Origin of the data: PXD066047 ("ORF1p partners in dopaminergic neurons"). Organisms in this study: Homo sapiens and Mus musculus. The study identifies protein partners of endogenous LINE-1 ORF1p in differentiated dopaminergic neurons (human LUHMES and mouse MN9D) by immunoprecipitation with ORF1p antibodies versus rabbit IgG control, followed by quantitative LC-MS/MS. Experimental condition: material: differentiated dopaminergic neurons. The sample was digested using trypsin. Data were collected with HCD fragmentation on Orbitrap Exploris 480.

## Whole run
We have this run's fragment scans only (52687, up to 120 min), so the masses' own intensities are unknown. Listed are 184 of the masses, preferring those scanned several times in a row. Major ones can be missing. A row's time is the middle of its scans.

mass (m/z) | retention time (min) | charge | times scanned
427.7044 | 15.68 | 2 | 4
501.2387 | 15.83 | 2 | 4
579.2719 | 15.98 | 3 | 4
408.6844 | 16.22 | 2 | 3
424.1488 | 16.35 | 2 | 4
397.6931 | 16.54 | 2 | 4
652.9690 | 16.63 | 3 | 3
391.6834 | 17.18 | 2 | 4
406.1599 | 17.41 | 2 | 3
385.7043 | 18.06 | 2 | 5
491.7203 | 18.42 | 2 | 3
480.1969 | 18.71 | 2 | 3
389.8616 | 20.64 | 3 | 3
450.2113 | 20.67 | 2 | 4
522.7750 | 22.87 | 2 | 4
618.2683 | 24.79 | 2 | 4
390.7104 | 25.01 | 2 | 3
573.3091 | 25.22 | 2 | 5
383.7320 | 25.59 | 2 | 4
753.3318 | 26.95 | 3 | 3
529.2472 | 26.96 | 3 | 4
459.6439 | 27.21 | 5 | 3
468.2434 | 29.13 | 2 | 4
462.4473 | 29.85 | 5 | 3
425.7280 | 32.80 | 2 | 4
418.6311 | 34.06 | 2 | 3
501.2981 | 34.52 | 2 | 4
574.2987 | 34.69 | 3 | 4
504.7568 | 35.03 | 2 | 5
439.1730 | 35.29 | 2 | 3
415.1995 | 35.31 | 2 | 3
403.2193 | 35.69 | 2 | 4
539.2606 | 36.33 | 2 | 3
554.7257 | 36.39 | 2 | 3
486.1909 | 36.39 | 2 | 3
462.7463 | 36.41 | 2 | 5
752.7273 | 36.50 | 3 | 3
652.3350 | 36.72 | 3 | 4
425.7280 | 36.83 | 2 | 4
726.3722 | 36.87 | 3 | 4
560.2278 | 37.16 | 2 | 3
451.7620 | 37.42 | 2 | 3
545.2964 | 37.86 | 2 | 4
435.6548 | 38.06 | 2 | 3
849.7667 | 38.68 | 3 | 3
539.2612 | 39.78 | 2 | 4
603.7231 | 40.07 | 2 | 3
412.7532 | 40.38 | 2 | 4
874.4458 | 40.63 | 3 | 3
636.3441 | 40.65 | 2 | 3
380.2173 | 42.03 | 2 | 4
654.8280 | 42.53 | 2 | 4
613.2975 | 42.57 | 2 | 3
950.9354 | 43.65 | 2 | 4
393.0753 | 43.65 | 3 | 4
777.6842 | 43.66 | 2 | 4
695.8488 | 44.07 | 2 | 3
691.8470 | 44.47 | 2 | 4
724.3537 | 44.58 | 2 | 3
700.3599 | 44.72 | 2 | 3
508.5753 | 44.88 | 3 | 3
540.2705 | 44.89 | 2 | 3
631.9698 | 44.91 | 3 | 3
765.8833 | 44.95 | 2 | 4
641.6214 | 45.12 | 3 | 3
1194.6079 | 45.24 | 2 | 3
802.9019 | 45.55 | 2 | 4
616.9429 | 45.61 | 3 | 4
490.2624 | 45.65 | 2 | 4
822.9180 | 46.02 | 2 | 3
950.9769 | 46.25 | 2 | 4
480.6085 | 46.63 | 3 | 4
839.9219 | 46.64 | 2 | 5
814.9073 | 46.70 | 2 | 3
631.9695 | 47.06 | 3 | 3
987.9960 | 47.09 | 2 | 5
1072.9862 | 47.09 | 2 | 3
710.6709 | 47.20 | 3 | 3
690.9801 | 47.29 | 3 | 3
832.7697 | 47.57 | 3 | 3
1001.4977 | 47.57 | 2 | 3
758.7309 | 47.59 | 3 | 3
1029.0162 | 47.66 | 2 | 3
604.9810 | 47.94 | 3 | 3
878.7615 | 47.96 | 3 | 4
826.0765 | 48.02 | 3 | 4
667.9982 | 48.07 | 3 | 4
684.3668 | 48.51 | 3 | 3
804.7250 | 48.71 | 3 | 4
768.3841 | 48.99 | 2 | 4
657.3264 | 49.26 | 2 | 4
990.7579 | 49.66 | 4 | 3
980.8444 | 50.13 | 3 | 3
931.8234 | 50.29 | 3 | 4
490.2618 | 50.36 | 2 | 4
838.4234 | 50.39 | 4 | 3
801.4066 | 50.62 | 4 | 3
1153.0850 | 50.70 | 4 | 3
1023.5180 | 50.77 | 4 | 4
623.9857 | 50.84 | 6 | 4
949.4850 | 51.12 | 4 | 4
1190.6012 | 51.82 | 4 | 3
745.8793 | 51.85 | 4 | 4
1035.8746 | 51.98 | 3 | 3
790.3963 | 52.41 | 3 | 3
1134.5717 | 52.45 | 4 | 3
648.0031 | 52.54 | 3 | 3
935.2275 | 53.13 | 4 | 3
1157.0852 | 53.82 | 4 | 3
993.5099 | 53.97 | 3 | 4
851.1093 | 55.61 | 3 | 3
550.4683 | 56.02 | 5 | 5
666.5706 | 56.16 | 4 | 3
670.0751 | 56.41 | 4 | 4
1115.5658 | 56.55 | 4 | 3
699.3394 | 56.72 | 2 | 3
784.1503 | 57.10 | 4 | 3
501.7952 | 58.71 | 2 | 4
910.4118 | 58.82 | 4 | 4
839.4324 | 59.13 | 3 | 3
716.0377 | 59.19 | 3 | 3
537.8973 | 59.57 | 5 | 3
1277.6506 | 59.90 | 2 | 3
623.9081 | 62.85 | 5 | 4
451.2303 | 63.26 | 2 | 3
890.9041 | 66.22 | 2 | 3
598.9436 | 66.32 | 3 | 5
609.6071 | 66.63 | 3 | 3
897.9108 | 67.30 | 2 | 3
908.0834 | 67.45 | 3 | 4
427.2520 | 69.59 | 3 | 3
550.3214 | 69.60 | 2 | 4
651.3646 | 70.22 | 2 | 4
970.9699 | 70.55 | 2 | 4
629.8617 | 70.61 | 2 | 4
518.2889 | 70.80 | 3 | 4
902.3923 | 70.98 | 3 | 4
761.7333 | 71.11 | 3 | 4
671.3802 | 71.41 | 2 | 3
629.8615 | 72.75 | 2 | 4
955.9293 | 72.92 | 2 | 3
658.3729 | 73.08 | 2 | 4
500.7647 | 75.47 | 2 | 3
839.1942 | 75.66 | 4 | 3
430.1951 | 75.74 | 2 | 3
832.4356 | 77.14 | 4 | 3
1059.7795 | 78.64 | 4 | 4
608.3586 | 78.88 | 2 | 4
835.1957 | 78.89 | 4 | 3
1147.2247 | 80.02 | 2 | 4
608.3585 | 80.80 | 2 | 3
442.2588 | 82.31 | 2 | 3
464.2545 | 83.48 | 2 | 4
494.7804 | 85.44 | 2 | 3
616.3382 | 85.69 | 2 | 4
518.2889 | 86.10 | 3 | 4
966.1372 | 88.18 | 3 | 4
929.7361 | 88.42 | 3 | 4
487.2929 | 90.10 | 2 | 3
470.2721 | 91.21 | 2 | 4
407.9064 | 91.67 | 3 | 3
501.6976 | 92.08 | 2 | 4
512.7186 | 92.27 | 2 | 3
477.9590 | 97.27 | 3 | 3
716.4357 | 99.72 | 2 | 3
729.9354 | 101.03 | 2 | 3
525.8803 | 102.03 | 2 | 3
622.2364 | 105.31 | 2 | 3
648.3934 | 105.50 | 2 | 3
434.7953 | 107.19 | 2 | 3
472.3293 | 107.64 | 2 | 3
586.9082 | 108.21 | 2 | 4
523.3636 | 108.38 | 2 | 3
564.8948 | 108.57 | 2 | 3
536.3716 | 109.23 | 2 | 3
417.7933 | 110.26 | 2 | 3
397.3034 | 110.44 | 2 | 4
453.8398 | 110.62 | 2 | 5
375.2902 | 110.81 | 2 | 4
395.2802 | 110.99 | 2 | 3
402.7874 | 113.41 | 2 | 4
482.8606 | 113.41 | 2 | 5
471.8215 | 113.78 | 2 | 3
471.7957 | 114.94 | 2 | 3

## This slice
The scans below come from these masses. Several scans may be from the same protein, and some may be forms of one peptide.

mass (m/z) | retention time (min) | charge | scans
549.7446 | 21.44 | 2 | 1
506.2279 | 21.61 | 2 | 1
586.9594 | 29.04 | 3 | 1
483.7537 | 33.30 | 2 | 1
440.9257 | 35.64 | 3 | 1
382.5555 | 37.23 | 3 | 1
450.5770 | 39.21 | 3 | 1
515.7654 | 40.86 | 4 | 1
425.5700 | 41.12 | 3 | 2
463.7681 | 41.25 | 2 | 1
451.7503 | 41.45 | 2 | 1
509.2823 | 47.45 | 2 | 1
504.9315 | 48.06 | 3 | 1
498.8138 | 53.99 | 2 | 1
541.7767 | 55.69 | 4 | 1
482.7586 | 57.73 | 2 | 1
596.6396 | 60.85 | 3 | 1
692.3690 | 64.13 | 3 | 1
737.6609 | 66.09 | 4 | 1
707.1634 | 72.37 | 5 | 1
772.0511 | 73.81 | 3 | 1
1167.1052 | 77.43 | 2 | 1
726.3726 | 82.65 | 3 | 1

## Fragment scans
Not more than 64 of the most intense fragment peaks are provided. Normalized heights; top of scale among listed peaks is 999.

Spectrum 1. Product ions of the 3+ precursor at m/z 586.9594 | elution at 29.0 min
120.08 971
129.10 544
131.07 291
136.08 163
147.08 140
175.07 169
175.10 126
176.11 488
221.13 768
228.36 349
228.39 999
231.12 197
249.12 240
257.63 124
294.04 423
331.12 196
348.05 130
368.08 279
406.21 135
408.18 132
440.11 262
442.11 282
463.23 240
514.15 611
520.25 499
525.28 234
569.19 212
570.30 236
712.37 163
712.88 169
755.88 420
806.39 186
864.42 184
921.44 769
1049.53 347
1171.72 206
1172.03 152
What each peak is: 406.21: y_4; 463.23: y_5 +G; 520.25: y_6 +G; 864.42: y_10; 921.44: y_11 +G; 1049.53: y_12 +K; 525.28: y_12++; 712.37: y_16++; 755.88: y_17++ +S; 806.39: y_18++ +T; 249.12: b_2 +FT; 231.12: b_2-H2O; 221.13: a_2; 147.08: internal-SS-CO; 175.07: internal-SS; 120.08: Imm-F; 712.88: y_16++ iso1
Best match: FTSSSSIKGSSGLGGGSSR
Match probability: 99%
Protein: Keratin, type I cytoskeletal 17 (KRT17, Q04695) (or a close relative), a common contaminant

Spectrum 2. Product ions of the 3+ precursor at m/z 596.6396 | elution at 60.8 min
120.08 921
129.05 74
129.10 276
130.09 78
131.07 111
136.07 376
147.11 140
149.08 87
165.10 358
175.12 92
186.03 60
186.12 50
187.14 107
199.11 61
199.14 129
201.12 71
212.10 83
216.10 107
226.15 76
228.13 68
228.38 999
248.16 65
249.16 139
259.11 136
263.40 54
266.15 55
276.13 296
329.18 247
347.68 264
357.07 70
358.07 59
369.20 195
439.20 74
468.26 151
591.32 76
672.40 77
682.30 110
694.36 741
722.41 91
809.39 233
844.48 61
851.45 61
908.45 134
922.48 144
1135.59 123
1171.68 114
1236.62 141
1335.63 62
What each peak is: 175.12: y_1 +R; 369.20: y_3 +HG; 468.26: y_4 +V; 694.36: y_6 +PE; 347.68: y_6++; 809.39: y_7 +D; 908.45: y_8 +V; 1135.59: y_11 +GGL; 1236.62: y_12 +T; 276.13: b_2 +FQ; 439.20: b_3 +Y; 259.11: b_2-NH3; 216.10: internal-TGG; 228.13: internal-GGL; 329.18: internal-LTGG; 120.08: Imm-F; 136.07: Imm-Y
Best match: FQYLTGGLVDPEVHGR
Match probability: 99%
Protein: Desmoplakin (DSP, P15924)

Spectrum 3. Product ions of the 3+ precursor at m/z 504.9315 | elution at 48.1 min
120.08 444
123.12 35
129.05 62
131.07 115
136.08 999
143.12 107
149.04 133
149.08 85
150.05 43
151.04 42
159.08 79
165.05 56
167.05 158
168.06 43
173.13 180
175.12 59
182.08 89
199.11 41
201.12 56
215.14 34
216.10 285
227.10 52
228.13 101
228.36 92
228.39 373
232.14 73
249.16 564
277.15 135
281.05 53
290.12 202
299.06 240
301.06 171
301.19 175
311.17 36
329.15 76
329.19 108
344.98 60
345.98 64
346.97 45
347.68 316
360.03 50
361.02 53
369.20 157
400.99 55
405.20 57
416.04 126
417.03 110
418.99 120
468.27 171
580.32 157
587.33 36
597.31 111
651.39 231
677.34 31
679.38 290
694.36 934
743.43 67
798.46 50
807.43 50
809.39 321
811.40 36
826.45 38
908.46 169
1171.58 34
Against scan 2, this peptide measures about 275.12 Da lighter. The peaks in common include scan 2's y_1, y_3, y_4, y_6, y_6++, y_7 and y_8.
What each peak is: 175.12: y_1 +R; 232.14: y_2 +G; 369.20: y_3 +H; 468.27: y_4 +V; 597.31: y_5 +E; 694.36: y_6 +P; 347.68: y_6++; 809.39: y_7 +D; 405.20: y_7++; 908.46: y_8 +V; 277.15: b_2 +YL; 677.34: y_6-NH3; 249.16: a_2; 159.08: internal-TG; 199.11: internal-PE-CO; 215.14: internal-LT; 216.10: internal-TGG; 227.10: internal-PE; 228.13: internal-GGL; 136.08: Imm-Y
Best match: YLTGGLVDPEVHGR
Match probability: 99%
Protein: Desmoplakin (DSP, P15924)

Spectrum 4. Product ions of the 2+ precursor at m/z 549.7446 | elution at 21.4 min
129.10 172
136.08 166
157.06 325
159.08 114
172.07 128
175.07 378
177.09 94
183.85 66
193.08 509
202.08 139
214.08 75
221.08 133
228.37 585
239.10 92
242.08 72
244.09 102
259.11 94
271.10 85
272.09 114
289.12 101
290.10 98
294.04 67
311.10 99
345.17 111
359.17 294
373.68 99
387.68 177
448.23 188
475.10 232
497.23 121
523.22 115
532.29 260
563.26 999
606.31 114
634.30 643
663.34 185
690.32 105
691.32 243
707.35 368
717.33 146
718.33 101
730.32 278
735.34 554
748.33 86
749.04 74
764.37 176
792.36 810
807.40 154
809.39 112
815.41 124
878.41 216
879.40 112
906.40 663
What each peak is: 193.08: y_2 +SS; 448.23: b_4; 563.26: b_5 +D; 634.30: b_6 +A; 735.34: b_7 +T; 792.36: b_8 +G; 906.40: b_9 +N; 497.23: b_10++ +S; 175.07: y_2-H2O; 289.12: y_3-H2O; 290.10: y_3-NH3; 717.33: b_7-H2O; 359.17: b_7-H2O++; 387.68: b_8-H2O++; 707.35: a_7; 764.37: a_8; 878.41: a_9; 159.08: internal-TG; 172.07: internal-GN; 202.08: internal-NS; 259.11: internal-GNS
Best match: RGSFDATGNSS
Match probability: 99%
Protein: Desmoplakin (DSP, P15924)

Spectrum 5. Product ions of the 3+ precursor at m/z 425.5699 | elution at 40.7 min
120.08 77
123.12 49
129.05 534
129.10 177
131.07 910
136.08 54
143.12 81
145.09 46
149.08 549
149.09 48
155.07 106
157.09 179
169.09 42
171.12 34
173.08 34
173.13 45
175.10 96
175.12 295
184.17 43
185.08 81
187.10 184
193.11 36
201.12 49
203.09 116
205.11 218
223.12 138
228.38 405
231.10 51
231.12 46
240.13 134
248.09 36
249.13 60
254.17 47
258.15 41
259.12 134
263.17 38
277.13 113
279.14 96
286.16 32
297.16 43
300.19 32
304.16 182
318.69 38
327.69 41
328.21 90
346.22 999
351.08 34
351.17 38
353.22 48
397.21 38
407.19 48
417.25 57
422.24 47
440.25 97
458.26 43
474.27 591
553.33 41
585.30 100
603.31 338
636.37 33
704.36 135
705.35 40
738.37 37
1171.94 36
What each peak is: 175.12: y_1 +R; 304.16: y_2 +E; 417.25: y_3 +I; 474.27: y_4 +G; 603.31: y_5 +E; 704.36: y_6 +T; 258.15: b_2 +EK; 458.26: b_4 +IS; 585.30: y_5-H2O; 240.13: b_2-H2O; 353.22: b_3-H2O; 440.25: b_4-H2O; 553.33: b_5-H2O; 327.69: b_6-H2O++
Best match: EKISITEGIER
Match probability: 99%
Protein: Desmoplakin (DSP, P15924)

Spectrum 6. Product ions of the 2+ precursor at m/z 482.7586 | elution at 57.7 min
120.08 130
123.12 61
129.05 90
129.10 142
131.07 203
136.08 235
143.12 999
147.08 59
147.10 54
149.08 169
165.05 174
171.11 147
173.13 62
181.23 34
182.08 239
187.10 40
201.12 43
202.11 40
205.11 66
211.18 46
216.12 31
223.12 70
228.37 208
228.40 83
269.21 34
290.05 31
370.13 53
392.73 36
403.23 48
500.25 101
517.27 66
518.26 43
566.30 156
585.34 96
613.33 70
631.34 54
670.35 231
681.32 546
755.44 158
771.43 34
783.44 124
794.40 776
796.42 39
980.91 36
What each peak is: 182.08: y_1 +Y; 566.30: y_4 +RDL; 681.32: y_5 +D; 794.40: y_6 +I; 171.11: b_2 +GL; 670.35: b_6; 783.44: b_7 +L; 143.12: a_2; 755.44: a_7; 500.25: internal-IDRD; 136.08: Imm-Y
Best match: GLIDRDLY
Match probability: 99%
Protein: Desmoplakin (DSP, P15924)

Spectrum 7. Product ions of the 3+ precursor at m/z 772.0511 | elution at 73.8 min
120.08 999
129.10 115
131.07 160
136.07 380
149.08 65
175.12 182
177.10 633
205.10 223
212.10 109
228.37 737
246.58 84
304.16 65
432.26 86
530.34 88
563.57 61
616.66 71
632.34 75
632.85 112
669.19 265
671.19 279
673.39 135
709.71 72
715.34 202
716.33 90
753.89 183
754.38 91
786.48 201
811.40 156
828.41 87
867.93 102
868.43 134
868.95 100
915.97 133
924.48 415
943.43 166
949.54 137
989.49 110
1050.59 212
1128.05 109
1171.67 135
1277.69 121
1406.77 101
What each peak is: 175.12: y_1 +R; 304.16: y_2 +E; 432.26: y_3 +K; 673.39: y_5 +QL; 786.48: y_6 +L; 949.54: y_7 +Y; 1050.59: y_8 +T; 1406.77: y_11 +ENL; 924.48: y_15++; 205.10: b_2 +GF; 915.97: y_15-NH3++; 177.10: a_2; 212.10: internal-PN; 120.08: Imm-F; 136.07: Imm-Y
Best match: GFFDPNTEENLTYLQLKER
Match probability: 99%
Protein: Desmoplakin (DSP, P15924)

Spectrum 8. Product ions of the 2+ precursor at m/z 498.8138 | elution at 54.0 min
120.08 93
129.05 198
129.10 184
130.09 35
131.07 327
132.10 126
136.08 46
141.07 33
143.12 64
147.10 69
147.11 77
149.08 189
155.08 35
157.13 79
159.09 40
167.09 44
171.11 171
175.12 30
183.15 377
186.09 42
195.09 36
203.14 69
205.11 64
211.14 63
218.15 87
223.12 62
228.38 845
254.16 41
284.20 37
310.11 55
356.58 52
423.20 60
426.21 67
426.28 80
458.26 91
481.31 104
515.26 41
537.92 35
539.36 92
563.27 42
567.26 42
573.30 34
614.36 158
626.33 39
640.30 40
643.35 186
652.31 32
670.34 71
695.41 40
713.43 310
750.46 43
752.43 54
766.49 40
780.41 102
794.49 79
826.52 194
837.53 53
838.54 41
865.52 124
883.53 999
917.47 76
What each peak is: 132.10: y_1 +L; 203.14: y_2 +A; 458.26: y_5 +PGT; 614.36: y_6 +R; 713.43: y_7 +V; 826.52: y_8 +L; 883.53: y_9 +G; 171.11: b_2 +IG; 284.20: b_3 +L; 539.36: b_5 +VR; 794.49: b_8 +PGT; 865.52: b_9 +A; 695.41: y_7-H2O; 143.12: a_2; 766.49: a_8; 837.53: a_9; 426.28: internal-GLVR
Best match: IGLVRPGTAL
Match probability: 99%
Protein: Desmoplakin (DSP, P15924)

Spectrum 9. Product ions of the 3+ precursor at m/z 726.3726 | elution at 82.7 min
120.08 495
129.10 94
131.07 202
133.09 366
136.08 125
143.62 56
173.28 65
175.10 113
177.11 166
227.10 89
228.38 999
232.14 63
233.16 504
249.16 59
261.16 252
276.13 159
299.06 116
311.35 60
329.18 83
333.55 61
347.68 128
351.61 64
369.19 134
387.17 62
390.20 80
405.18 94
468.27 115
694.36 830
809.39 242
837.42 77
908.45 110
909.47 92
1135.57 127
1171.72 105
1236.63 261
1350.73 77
Against scan 2, the neutral mass is about 389.20 Da heavier. The peaks in common include that scan's y_3, y_4, y_6, y_6++, y_7, y_8, y_11 and y_12.
What each peak is: 232.14: y_2 +GR; 369.19: y_3 +H; 468.27: y_4 +V; 694.36: y_6 +PE; 347.68: y_6++; 809.39: y_7 +D; 908.45: y_8 +V; 1135.57: y_11 +GGL; 1236.63: y_12 +T; 261.16: b_2 +FL; 390.20: b_3 +E; 1350.73: b_12-H2O; 233.16: a_2; 227.10: internal-PE; 276.13: internal-FQ; 329.18: internal-LTGG; 387.17: internal-EFQ-H2O; 405.18: internal-EFQ; 120.08: Imm-F; 136.08: Imm-Y
Best match: FLEFQYLTGGLVDPEVHGR
Match probability: 99%
Protein: Desmoplakin (DSP, P15924)

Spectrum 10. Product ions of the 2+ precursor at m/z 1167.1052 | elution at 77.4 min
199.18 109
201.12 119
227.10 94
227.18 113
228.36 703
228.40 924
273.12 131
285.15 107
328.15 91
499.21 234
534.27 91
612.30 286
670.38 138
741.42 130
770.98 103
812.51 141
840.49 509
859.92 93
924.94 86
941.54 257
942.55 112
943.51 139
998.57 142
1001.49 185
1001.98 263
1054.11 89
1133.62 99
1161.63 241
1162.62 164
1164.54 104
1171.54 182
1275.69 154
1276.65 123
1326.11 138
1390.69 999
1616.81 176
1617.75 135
What each peak is: 943.51: y_9; 227.18: b_2 +LL; 670.38: b_6; 741.42: b_7 +A; 840.49: b_8 +V; 941.54: b_9 +T; 998.57: b_10 +G; 1161.63: b_11 +Y; 1275.69: b_12 +N; 1390.69: b_13 +D; 1616.81: b_15 +PE; 1001.49: b_19++; 201.12: y_2-H2O; 1001.98: y_19-NH3++; 199.18: a_2; 1133.62: a_11; 227.10: internal-PE; 273.12: internal-TGN; 285.15: internal-GNI; 328.15: internal-PET; 499.21: internal-PETGN; 612.30: internal-PETGNI
Best match: LLSAERAVTGYNDPETGNIISL
Match probability: 99%
Protein: Desmoplakin (DSP, P15924)

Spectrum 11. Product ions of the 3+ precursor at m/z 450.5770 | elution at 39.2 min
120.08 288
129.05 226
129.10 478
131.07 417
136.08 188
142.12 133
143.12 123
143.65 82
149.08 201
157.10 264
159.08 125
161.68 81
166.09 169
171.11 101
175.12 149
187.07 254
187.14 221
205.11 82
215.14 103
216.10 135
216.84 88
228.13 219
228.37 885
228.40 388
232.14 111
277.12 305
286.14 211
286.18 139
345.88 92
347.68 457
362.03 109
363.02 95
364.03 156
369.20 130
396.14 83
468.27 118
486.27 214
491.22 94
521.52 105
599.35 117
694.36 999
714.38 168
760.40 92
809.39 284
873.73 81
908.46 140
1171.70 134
Relative to scan 3, the neutral mass is about 163.06 Da lighter. Recurring here: that scan's y_1, y_2, y_3, y_4, y_6, y_6++, y_7 and y_8.
What each peak is: 175.12: y_1 +R; 232.14: y_2 +G; 369.20: y_3 +H; 468.27: y_4 +V; 694.36: y_6 +PE; 347.68: y_6++; 809.39: y_7 +D; 908.46: y_8 +V; 215.14: b_2 +LT; 187.14: a_2; 216.10: internal-TGG; 228.13: internal-GGL
Best match: LTGGLVDPEVHGR
Match probability: 99%
Protein: Desmoplakin (DSP, P15924)

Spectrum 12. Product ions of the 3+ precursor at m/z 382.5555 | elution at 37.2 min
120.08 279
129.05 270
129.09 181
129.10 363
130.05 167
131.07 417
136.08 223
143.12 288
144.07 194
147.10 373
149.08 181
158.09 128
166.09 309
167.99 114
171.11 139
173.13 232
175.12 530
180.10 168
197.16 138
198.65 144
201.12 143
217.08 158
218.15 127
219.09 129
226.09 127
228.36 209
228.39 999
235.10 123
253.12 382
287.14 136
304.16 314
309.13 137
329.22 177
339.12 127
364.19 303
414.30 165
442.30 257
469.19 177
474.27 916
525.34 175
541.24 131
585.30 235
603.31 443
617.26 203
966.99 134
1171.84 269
Compared with scan 5, this peptide measures about 129.04 Da lighter. Shared peaks include scan 5's y_1, y_2, y_4 and y_5. Moved by the same mass: that scan's b_4 to 329.22 (b_3 here).
What each peak is: 175.12: y_1 +R; 304.16: y_2 +E; 474.27: y_4 +GI; 603.31: y_5 +E; 329.22: b_3 +KIS; 442.30: b_4 +I; 158.09: y_1-NH3; 585.30: y_5-H2O; 525.34: b_5-H2O
Best match: KISITEGIER
Match probability: 99%
Protein: Desmoplakin (DSP, P15924)

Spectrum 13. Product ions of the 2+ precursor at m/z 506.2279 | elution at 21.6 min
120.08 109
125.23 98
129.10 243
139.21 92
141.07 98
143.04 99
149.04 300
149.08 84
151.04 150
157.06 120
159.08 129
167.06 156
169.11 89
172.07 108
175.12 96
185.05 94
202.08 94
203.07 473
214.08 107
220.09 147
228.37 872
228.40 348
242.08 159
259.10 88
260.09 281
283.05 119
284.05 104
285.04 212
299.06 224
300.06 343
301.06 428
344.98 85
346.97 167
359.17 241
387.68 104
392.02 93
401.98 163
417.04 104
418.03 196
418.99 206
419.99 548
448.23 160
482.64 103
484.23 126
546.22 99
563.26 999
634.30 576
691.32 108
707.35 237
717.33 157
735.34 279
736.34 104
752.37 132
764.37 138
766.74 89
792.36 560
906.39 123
Compared with scan 4, the neutral mass is about 87.03 Da lighter. The peaks in common include scan 4's b_4, b_5, b_6, b_7 and b_8.
What each peak is: 220.09: y_2 +NS; 448.23: b_4; 563.26: b_5 +D; 634.30: b_6 +A; 735.34: b_7 +T; 792.36: b_8 +G; 202.08: y_2-H2O; 203.07: y_2-NH3; 259.10: y_3-H2O; 260.09: y_3-NH3; 717.33: b_7-H2O; 359.17: b_7-H2O++; 387.68: b_8-H2O++; 707.35: a_7; 764.37: a_8; 120.08: Imm-F
Best match: RGSFDATGNS
Match probability: 99%
Protein: Desmoplakin (DSP, P15924)

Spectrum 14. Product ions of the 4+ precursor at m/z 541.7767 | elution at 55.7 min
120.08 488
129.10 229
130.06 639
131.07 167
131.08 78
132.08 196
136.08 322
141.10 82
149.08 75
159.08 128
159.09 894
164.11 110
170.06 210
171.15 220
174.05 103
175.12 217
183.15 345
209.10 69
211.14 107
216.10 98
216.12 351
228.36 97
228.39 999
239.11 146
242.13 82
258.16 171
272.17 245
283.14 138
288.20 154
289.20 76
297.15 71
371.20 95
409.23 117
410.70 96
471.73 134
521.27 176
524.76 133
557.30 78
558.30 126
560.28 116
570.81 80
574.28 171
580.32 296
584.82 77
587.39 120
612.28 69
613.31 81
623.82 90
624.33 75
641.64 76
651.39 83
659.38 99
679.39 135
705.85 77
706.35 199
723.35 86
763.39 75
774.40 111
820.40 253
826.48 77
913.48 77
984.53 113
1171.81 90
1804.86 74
What each peak is: 175.12: y_1 +R; 216.12: y_4++ +AGQ; 560.28: y_5 +E; 723.35: y_6 +Y; 820.40: y_7 +P; 410.70: y_7++; 624.33: y_10++ +KWL; 557.30: internal-EKWL; 136.08: Imm-Y; 159.09: Imm-W
Best match: MSAAEAVKEKWLPYEAGQR
Match probability: 90%
Protein: Desmoplakin (DSP, P15924)

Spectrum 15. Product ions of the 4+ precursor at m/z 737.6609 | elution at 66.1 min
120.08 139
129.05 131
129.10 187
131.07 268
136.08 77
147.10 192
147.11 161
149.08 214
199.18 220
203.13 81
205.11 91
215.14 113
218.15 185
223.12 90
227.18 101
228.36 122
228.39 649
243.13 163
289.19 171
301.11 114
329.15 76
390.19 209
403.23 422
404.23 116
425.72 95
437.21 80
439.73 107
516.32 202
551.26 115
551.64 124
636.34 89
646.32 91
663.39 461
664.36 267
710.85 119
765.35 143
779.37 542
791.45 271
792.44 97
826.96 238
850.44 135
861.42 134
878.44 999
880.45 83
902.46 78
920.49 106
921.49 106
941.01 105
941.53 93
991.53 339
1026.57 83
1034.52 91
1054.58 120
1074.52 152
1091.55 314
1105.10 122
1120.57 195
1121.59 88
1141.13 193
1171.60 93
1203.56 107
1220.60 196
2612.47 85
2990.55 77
What each peak is: 147.11: y_1 +K; 403.23: y_7++; 826.96: y_14++; 551.64: y_14+++; 941.01: y_16++ +ID; 1054.58: y_19++ +GGI; 1105.10: y_20++ +T; 227.18: b_2 +LL; 129.10: y_1-H2O; 199.18: a_2; 136.08: Imm-Y
Best match: LLEAQIATGGIIDPKESHRLPVDIAYK
Match probability: 90%
Protein: Desmoplakin (DSP, P15924)
Another precursor seems to contribute: LGEHNIDVLEGNEQFINAAK [z=3] - 218.15: y_2; 289.19: y_3; 437.21: b_4; 516.32: y_5; 551.26: b_5; 663.39: y_6; 779.37: b_7; 878.44: b_8; 1034.52: y_9; 1091.55: y_10; 1120.57: b_10

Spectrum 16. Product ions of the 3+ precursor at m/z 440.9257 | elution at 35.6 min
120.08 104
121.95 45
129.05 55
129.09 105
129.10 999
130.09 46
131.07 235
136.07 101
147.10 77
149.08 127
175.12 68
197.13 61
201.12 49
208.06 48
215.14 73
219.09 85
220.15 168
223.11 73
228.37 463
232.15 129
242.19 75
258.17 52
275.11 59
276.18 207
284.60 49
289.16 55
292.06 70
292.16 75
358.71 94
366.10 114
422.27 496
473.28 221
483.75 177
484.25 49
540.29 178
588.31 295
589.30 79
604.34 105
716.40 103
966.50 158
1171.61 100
What each peak is: 175.12: y_1 +R; 289.16: y_2 +N; 473.28: y_4 +AI; 588.31: y_5 +D; 716.40: y_6 +K; 358.71: y_6++; 966.50: y_8 +SY; 483.75: y_8++; 540.29: y_9++ +I; 604.34: y_10++ +K; 242.19: b_2 +LK; 136.07: Imm-Y
Best match: LKISYKDAINR
Match probability: 99%
Protein: Desmoplakin (DSP, P15924)

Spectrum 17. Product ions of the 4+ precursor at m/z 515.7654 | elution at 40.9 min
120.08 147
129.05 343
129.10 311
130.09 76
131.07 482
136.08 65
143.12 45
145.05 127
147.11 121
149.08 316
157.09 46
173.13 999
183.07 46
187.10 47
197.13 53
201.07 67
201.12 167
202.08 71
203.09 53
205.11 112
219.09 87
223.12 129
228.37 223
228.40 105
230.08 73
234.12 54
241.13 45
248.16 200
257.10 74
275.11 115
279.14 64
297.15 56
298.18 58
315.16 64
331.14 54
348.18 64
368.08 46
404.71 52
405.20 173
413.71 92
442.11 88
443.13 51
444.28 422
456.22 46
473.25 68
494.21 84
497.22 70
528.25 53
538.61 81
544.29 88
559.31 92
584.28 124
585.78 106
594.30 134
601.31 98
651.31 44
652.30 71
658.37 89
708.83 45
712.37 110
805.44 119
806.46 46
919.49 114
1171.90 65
What each peak is: 147.11: y_1 +K; 248.16: y_2 +T; 444.28: y_4 +PV; 559.31: y_5 +D; 658.37: y_6 +V; 805.44: y_7 +F; 919.49: y_8 +N; 544.29: y_14+++; 201.12: b_2 +SL; 315.16: b_3 +N; 129.10: y_1-H2O; 130.09: y_1-NH3; 297.15: b_3-H2O; 173.13: a_2; 298.18: internal-PVT; 456.22: internal-PRDS; 584.28: internal-PRDSQ; 712.37: internal-PRDSQK; 120.08: Imm-F
Best match: SLNDPRDSQKNFVDPVTK
Match probability: 99%
Protein: Desmoplakin (DSP, P15924)

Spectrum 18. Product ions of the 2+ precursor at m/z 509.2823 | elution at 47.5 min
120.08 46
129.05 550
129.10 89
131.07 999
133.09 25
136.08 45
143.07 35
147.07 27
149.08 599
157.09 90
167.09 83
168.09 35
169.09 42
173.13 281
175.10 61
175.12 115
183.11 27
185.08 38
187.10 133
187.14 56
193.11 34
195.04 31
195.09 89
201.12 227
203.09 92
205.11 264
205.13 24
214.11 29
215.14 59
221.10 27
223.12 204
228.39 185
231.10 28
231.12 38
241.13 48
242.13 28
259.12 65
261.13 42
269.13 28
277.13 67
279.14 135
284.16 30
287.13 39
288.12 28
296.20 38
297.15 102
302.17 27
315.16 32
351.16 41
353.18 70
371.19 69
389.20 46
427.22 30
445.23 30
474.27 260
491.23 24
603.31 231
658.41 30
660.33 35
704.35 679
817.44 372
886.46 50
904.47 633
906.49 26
Relative to scan 12, this peptide measures about 128.09 Da lighter. The peaks in common include scan 12's y_1, y_4 and y_5. Shifted by that mass: scan 12's b_3 to 201.12 (b_2 here).
What each peak is: 175.12: y_1 +R; 474.27: y_4 +GIE; 603.31: y_5 +E; 704.35: y_6 +T; 817.44: y_7 +I; 904.47: y_8 +S; 201.12: b_2 +IS; 287.13: y_2-NH3; 886.46: y_8-H2O; 183.11: b_2-H2O; 296.20: b_3-H2O; 173.13: a_2; 284.16: internal-SIT-H2O; 288.12: internal-TEG; 302.17: internal-SIT
Best match: ISITEGIER
Match probability: 99%
Protein: Desmoplakin (DSP, P15924)

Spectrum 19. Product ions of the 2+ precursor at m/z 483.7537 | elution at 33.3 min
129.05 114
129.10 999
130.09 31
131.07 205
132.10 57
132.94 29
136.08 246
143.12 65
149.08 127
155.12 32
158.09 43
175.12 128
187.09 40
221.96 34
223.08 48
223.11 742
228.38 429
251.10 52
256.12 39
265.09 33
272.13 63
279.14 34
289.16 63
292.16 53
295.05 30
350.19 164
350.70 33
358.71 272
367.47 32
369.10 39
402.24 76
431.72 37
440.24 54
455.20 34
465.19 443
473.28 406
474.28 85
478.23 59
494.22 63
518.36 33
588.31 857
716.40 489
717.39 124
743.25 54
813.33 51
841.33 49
Compared with scan 16, the neutral mass is about 354.26 Da lighter. Shared peaks include that scan's y_1, y_2, y_4, y_5, y_6 and y_6++.
What each peak is: 175.12: y_1 +R; 289.16: y_2 +N; 402.24: y_3 +I; 473.28: y_4 +A; 588.31: y_5 +D; 716.40: y_6 +K; 358.71: y_6++; 440.24: y_7++ +Y; 251.10: b_2 +SY; 494.22: b_4 +KD; 158.09: y_1-NH3; 272.13: y_2-NH3; 350.19: y_6-NH3++; 431.72: y_7-NH3++; 223.11: a_2; 292.16: internal-YK; 478.23: internal-YKDA; 136.08: Imm-Y
Best match: SYKDAINR
Match probability: 99%
Protein: Desmoplakin (DSP, P15924)

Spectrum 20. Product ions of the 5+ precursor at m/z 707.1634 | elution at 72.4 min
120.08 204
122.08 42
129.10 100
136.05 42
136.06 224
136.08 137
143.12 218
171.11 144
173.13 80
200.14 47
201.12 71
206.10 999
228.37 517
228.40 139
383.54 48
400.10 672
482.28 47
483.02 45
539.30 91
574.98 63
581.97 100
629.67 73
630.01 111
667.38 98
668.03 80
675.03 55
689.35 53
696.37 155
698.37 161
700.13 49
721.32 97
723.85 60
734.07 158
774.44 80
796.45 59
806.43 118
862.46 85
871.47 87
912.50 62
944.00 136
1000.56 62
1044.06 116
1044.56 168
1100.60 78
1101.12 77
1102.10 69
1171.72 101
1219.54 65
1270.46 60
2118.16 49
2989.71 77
What each peak is: 482.28: y_4; 539.30: y_5 +G; 796.45: y_7 +EK; 806.43: y_14++; 944.00: y_16++ +FQ; 629.67: y_16+++; 1000.56: y_17++ +L; 1044.06: y_18++ +S; 696.37: y_18+++; 1100.60: y_19++ +I; 734.07: y_19+++; 862.46: y_23+++; 171.11: b_2 +AV; 721.32: b_7; 1219.54: b_12; 774.44: y_14-CH4SO++; 143.12: a_2; 120.08: Imm-F; 136.08: Imm-Y; 1044.56: y_18++ iso1
Best match: AVTGYNDPETGNIISLFQAM(ox)NKELIEKGHGIR
Match probability: 90%
Protein: Desmoplakin (DSP, P15924)

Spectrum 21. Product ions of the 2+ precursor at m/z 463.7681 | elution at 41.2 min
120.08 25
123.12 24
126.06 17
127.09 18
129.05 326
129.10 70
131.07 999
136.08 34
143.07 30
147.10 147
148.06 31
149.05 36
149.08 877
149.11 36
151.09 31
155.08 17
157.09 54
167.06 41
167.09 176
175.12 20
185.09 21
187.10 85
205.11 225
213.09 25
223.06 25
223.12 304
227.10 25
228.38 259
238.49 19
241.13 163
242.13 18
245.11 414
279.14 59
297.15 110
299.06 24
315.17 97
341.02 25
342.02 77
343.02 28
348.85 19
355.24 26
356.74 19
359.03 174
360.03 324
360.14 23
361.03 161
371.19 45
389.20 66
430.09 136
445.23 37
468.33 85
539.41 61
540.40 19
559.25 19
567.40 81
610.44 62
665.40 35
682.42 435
What each peak is: 148.06: y_1 +E; 245.11: y_2 +P; 360.14: y_3 +D; 355.24: b_3 +RVV; 468.33: b_4 +I; 567.40: b_5 +V; 682.42: b_6 +D; 227.10: y_2-H2O; 665.40: b_6-NH3
Best match: RVVIVDPE
Match probability: 99%
Protein: Desmoplakin (DSP, P15924) (or a close relative)

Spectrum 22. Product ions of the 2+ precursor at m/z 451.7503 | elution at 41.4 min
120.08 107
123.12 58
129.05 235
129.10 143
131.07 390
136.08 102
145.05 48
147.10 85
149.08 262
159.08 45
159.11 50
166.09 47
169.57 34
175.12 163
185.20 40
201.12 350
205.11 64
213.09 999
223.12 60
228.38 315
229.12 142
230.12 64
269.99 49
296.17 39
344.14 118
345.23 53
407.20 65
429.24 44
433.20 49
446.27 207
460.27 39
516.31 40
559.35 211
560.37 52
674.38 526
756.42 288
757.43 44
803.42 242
What each peak is: 175.12: y_1 +R; 345.23: y_3 +GL; 446.27: y_4 +T; 559.35: y_5 +I; 674.38: y_6 +D; 803.42: y_7 +E; 229.12: b_2 +VE; 344.14: b_3 +D; 429.24: y_4-NH3; 201.12: a_2
Best match: VEDITGLR
Match probability: 99%
Protein: Desmoplakin (DSP, P15924)

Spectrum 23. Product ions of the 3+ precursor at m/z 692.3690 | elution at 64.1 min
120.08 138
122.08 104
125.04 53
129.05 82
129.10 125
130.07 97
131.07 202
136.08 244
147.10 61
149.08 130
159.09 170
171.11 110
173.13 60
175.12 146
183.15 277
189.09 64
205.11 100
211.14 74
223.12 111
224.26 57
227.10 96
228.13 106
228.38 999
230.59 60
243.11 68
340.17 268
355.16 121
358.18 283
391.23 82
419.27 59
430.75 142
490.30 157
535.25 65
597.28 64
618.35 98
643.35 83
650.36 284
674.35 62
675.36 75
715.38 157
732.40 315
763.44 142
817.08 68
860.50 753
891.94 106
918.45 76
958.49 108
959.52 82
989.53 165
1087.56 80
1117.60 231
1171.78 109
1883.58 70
What each peak is: 175.12: y_1 +R; 650.36: y_5; 763.44: y_6 +L; 860.50: y_7 +P; 430.75: y_7++; 989.53: y_8 +E; 1117.60: y_9 +Q; 391.23: b_3 +KYV; 490.30: b_4 +V; 618.35: b_5 +Q; 732.40: b_6 +N; 958.49: b_8 +PE; 715.38: b_6-NH3; 355.16: internal-PEQ; 120.08: Imm-F; 136.08: Imm-Y
Best match: KYVVQNPEQEPLSQFLR
Match probability: 99%
Protein: Protein POF1B (POF1B, Q8WVV4)

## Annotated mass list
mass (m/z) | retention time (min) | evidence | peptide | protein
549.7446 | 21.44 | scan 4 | RGSFDATGNSS | DSP
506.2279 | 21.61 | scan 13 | RGSFDATGNS | DSP
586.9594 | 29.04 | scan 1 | FTSSSSIKGSSGLGGGSSR | KRT17 (or a close relative), a contaminant
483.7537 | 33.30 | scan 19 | SYKDAINR | DSP
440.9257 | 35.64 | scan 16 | LKISYKDAINR | DSP
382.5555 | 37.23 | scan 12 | KISITEGIER | DSP
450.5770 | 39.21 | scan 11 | LTGGLVDPEVHGR | DSP
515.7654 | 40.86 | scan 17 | SLNDPRDSQKNFVDPVTK | DSP
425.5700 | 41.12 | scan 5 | EKISITEGIER | DSP
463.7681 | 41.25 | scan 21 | RVVIVDPE | DSP (or a close relative)
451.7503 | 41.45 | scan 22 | VEDITGLR | DSP
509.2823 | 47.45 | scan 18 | ISITEGIER | DSP
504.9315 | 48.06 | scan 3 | YLTGGLVDPEVHGR | DSP
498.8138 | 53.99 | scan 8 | IGLVRPGTAL | DSP
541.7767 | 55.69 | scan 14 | MSAAEAVKEKWLPYEAGQR | DSP
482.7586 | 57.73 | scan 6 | GLIDRDLY | DSP
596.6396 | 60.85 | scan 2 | FQYLTGGLVDPEVHGR | DSP
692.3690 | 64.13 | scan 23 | KYVVQNPEQEPLSQFLR | POF1B
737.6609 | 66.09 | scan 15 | LLEAQIATGGIIDPKESHRLPVDIAYK | DSP
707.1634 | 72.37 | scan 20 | AVTGYNDPETGNIISLFQAM(ox)NKELIEKGHGIR | DSP
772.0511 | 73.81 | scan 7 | GFFDPNTEENLTYLQLKER | DSP
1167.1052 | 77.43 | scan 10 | LLSAERAVTGYNDPETGNIISL | DSP
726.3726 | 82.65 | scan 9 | FLEFQYLTGGLVDPEVHGR | DSP

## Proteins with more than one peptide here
- Scans 2, 3, 4, 5, 6, 7, 8, 9, 10, 11, 12, 13, 14, 15, 16, 17, 18, 19, 20, 21 and 22: 21 peptides of Desmoplakin (DSP, P15924). These scans cover residues 2152-2159, 2161-2178, 2280-2289, 2329-2393, 2414-2432, 2465-2472, 2629-2639, 2707-2744, 2781-2791, 2794-2801 and 2847-2857 of its 2871 residues. 1 of the peptides could also come from a close relative.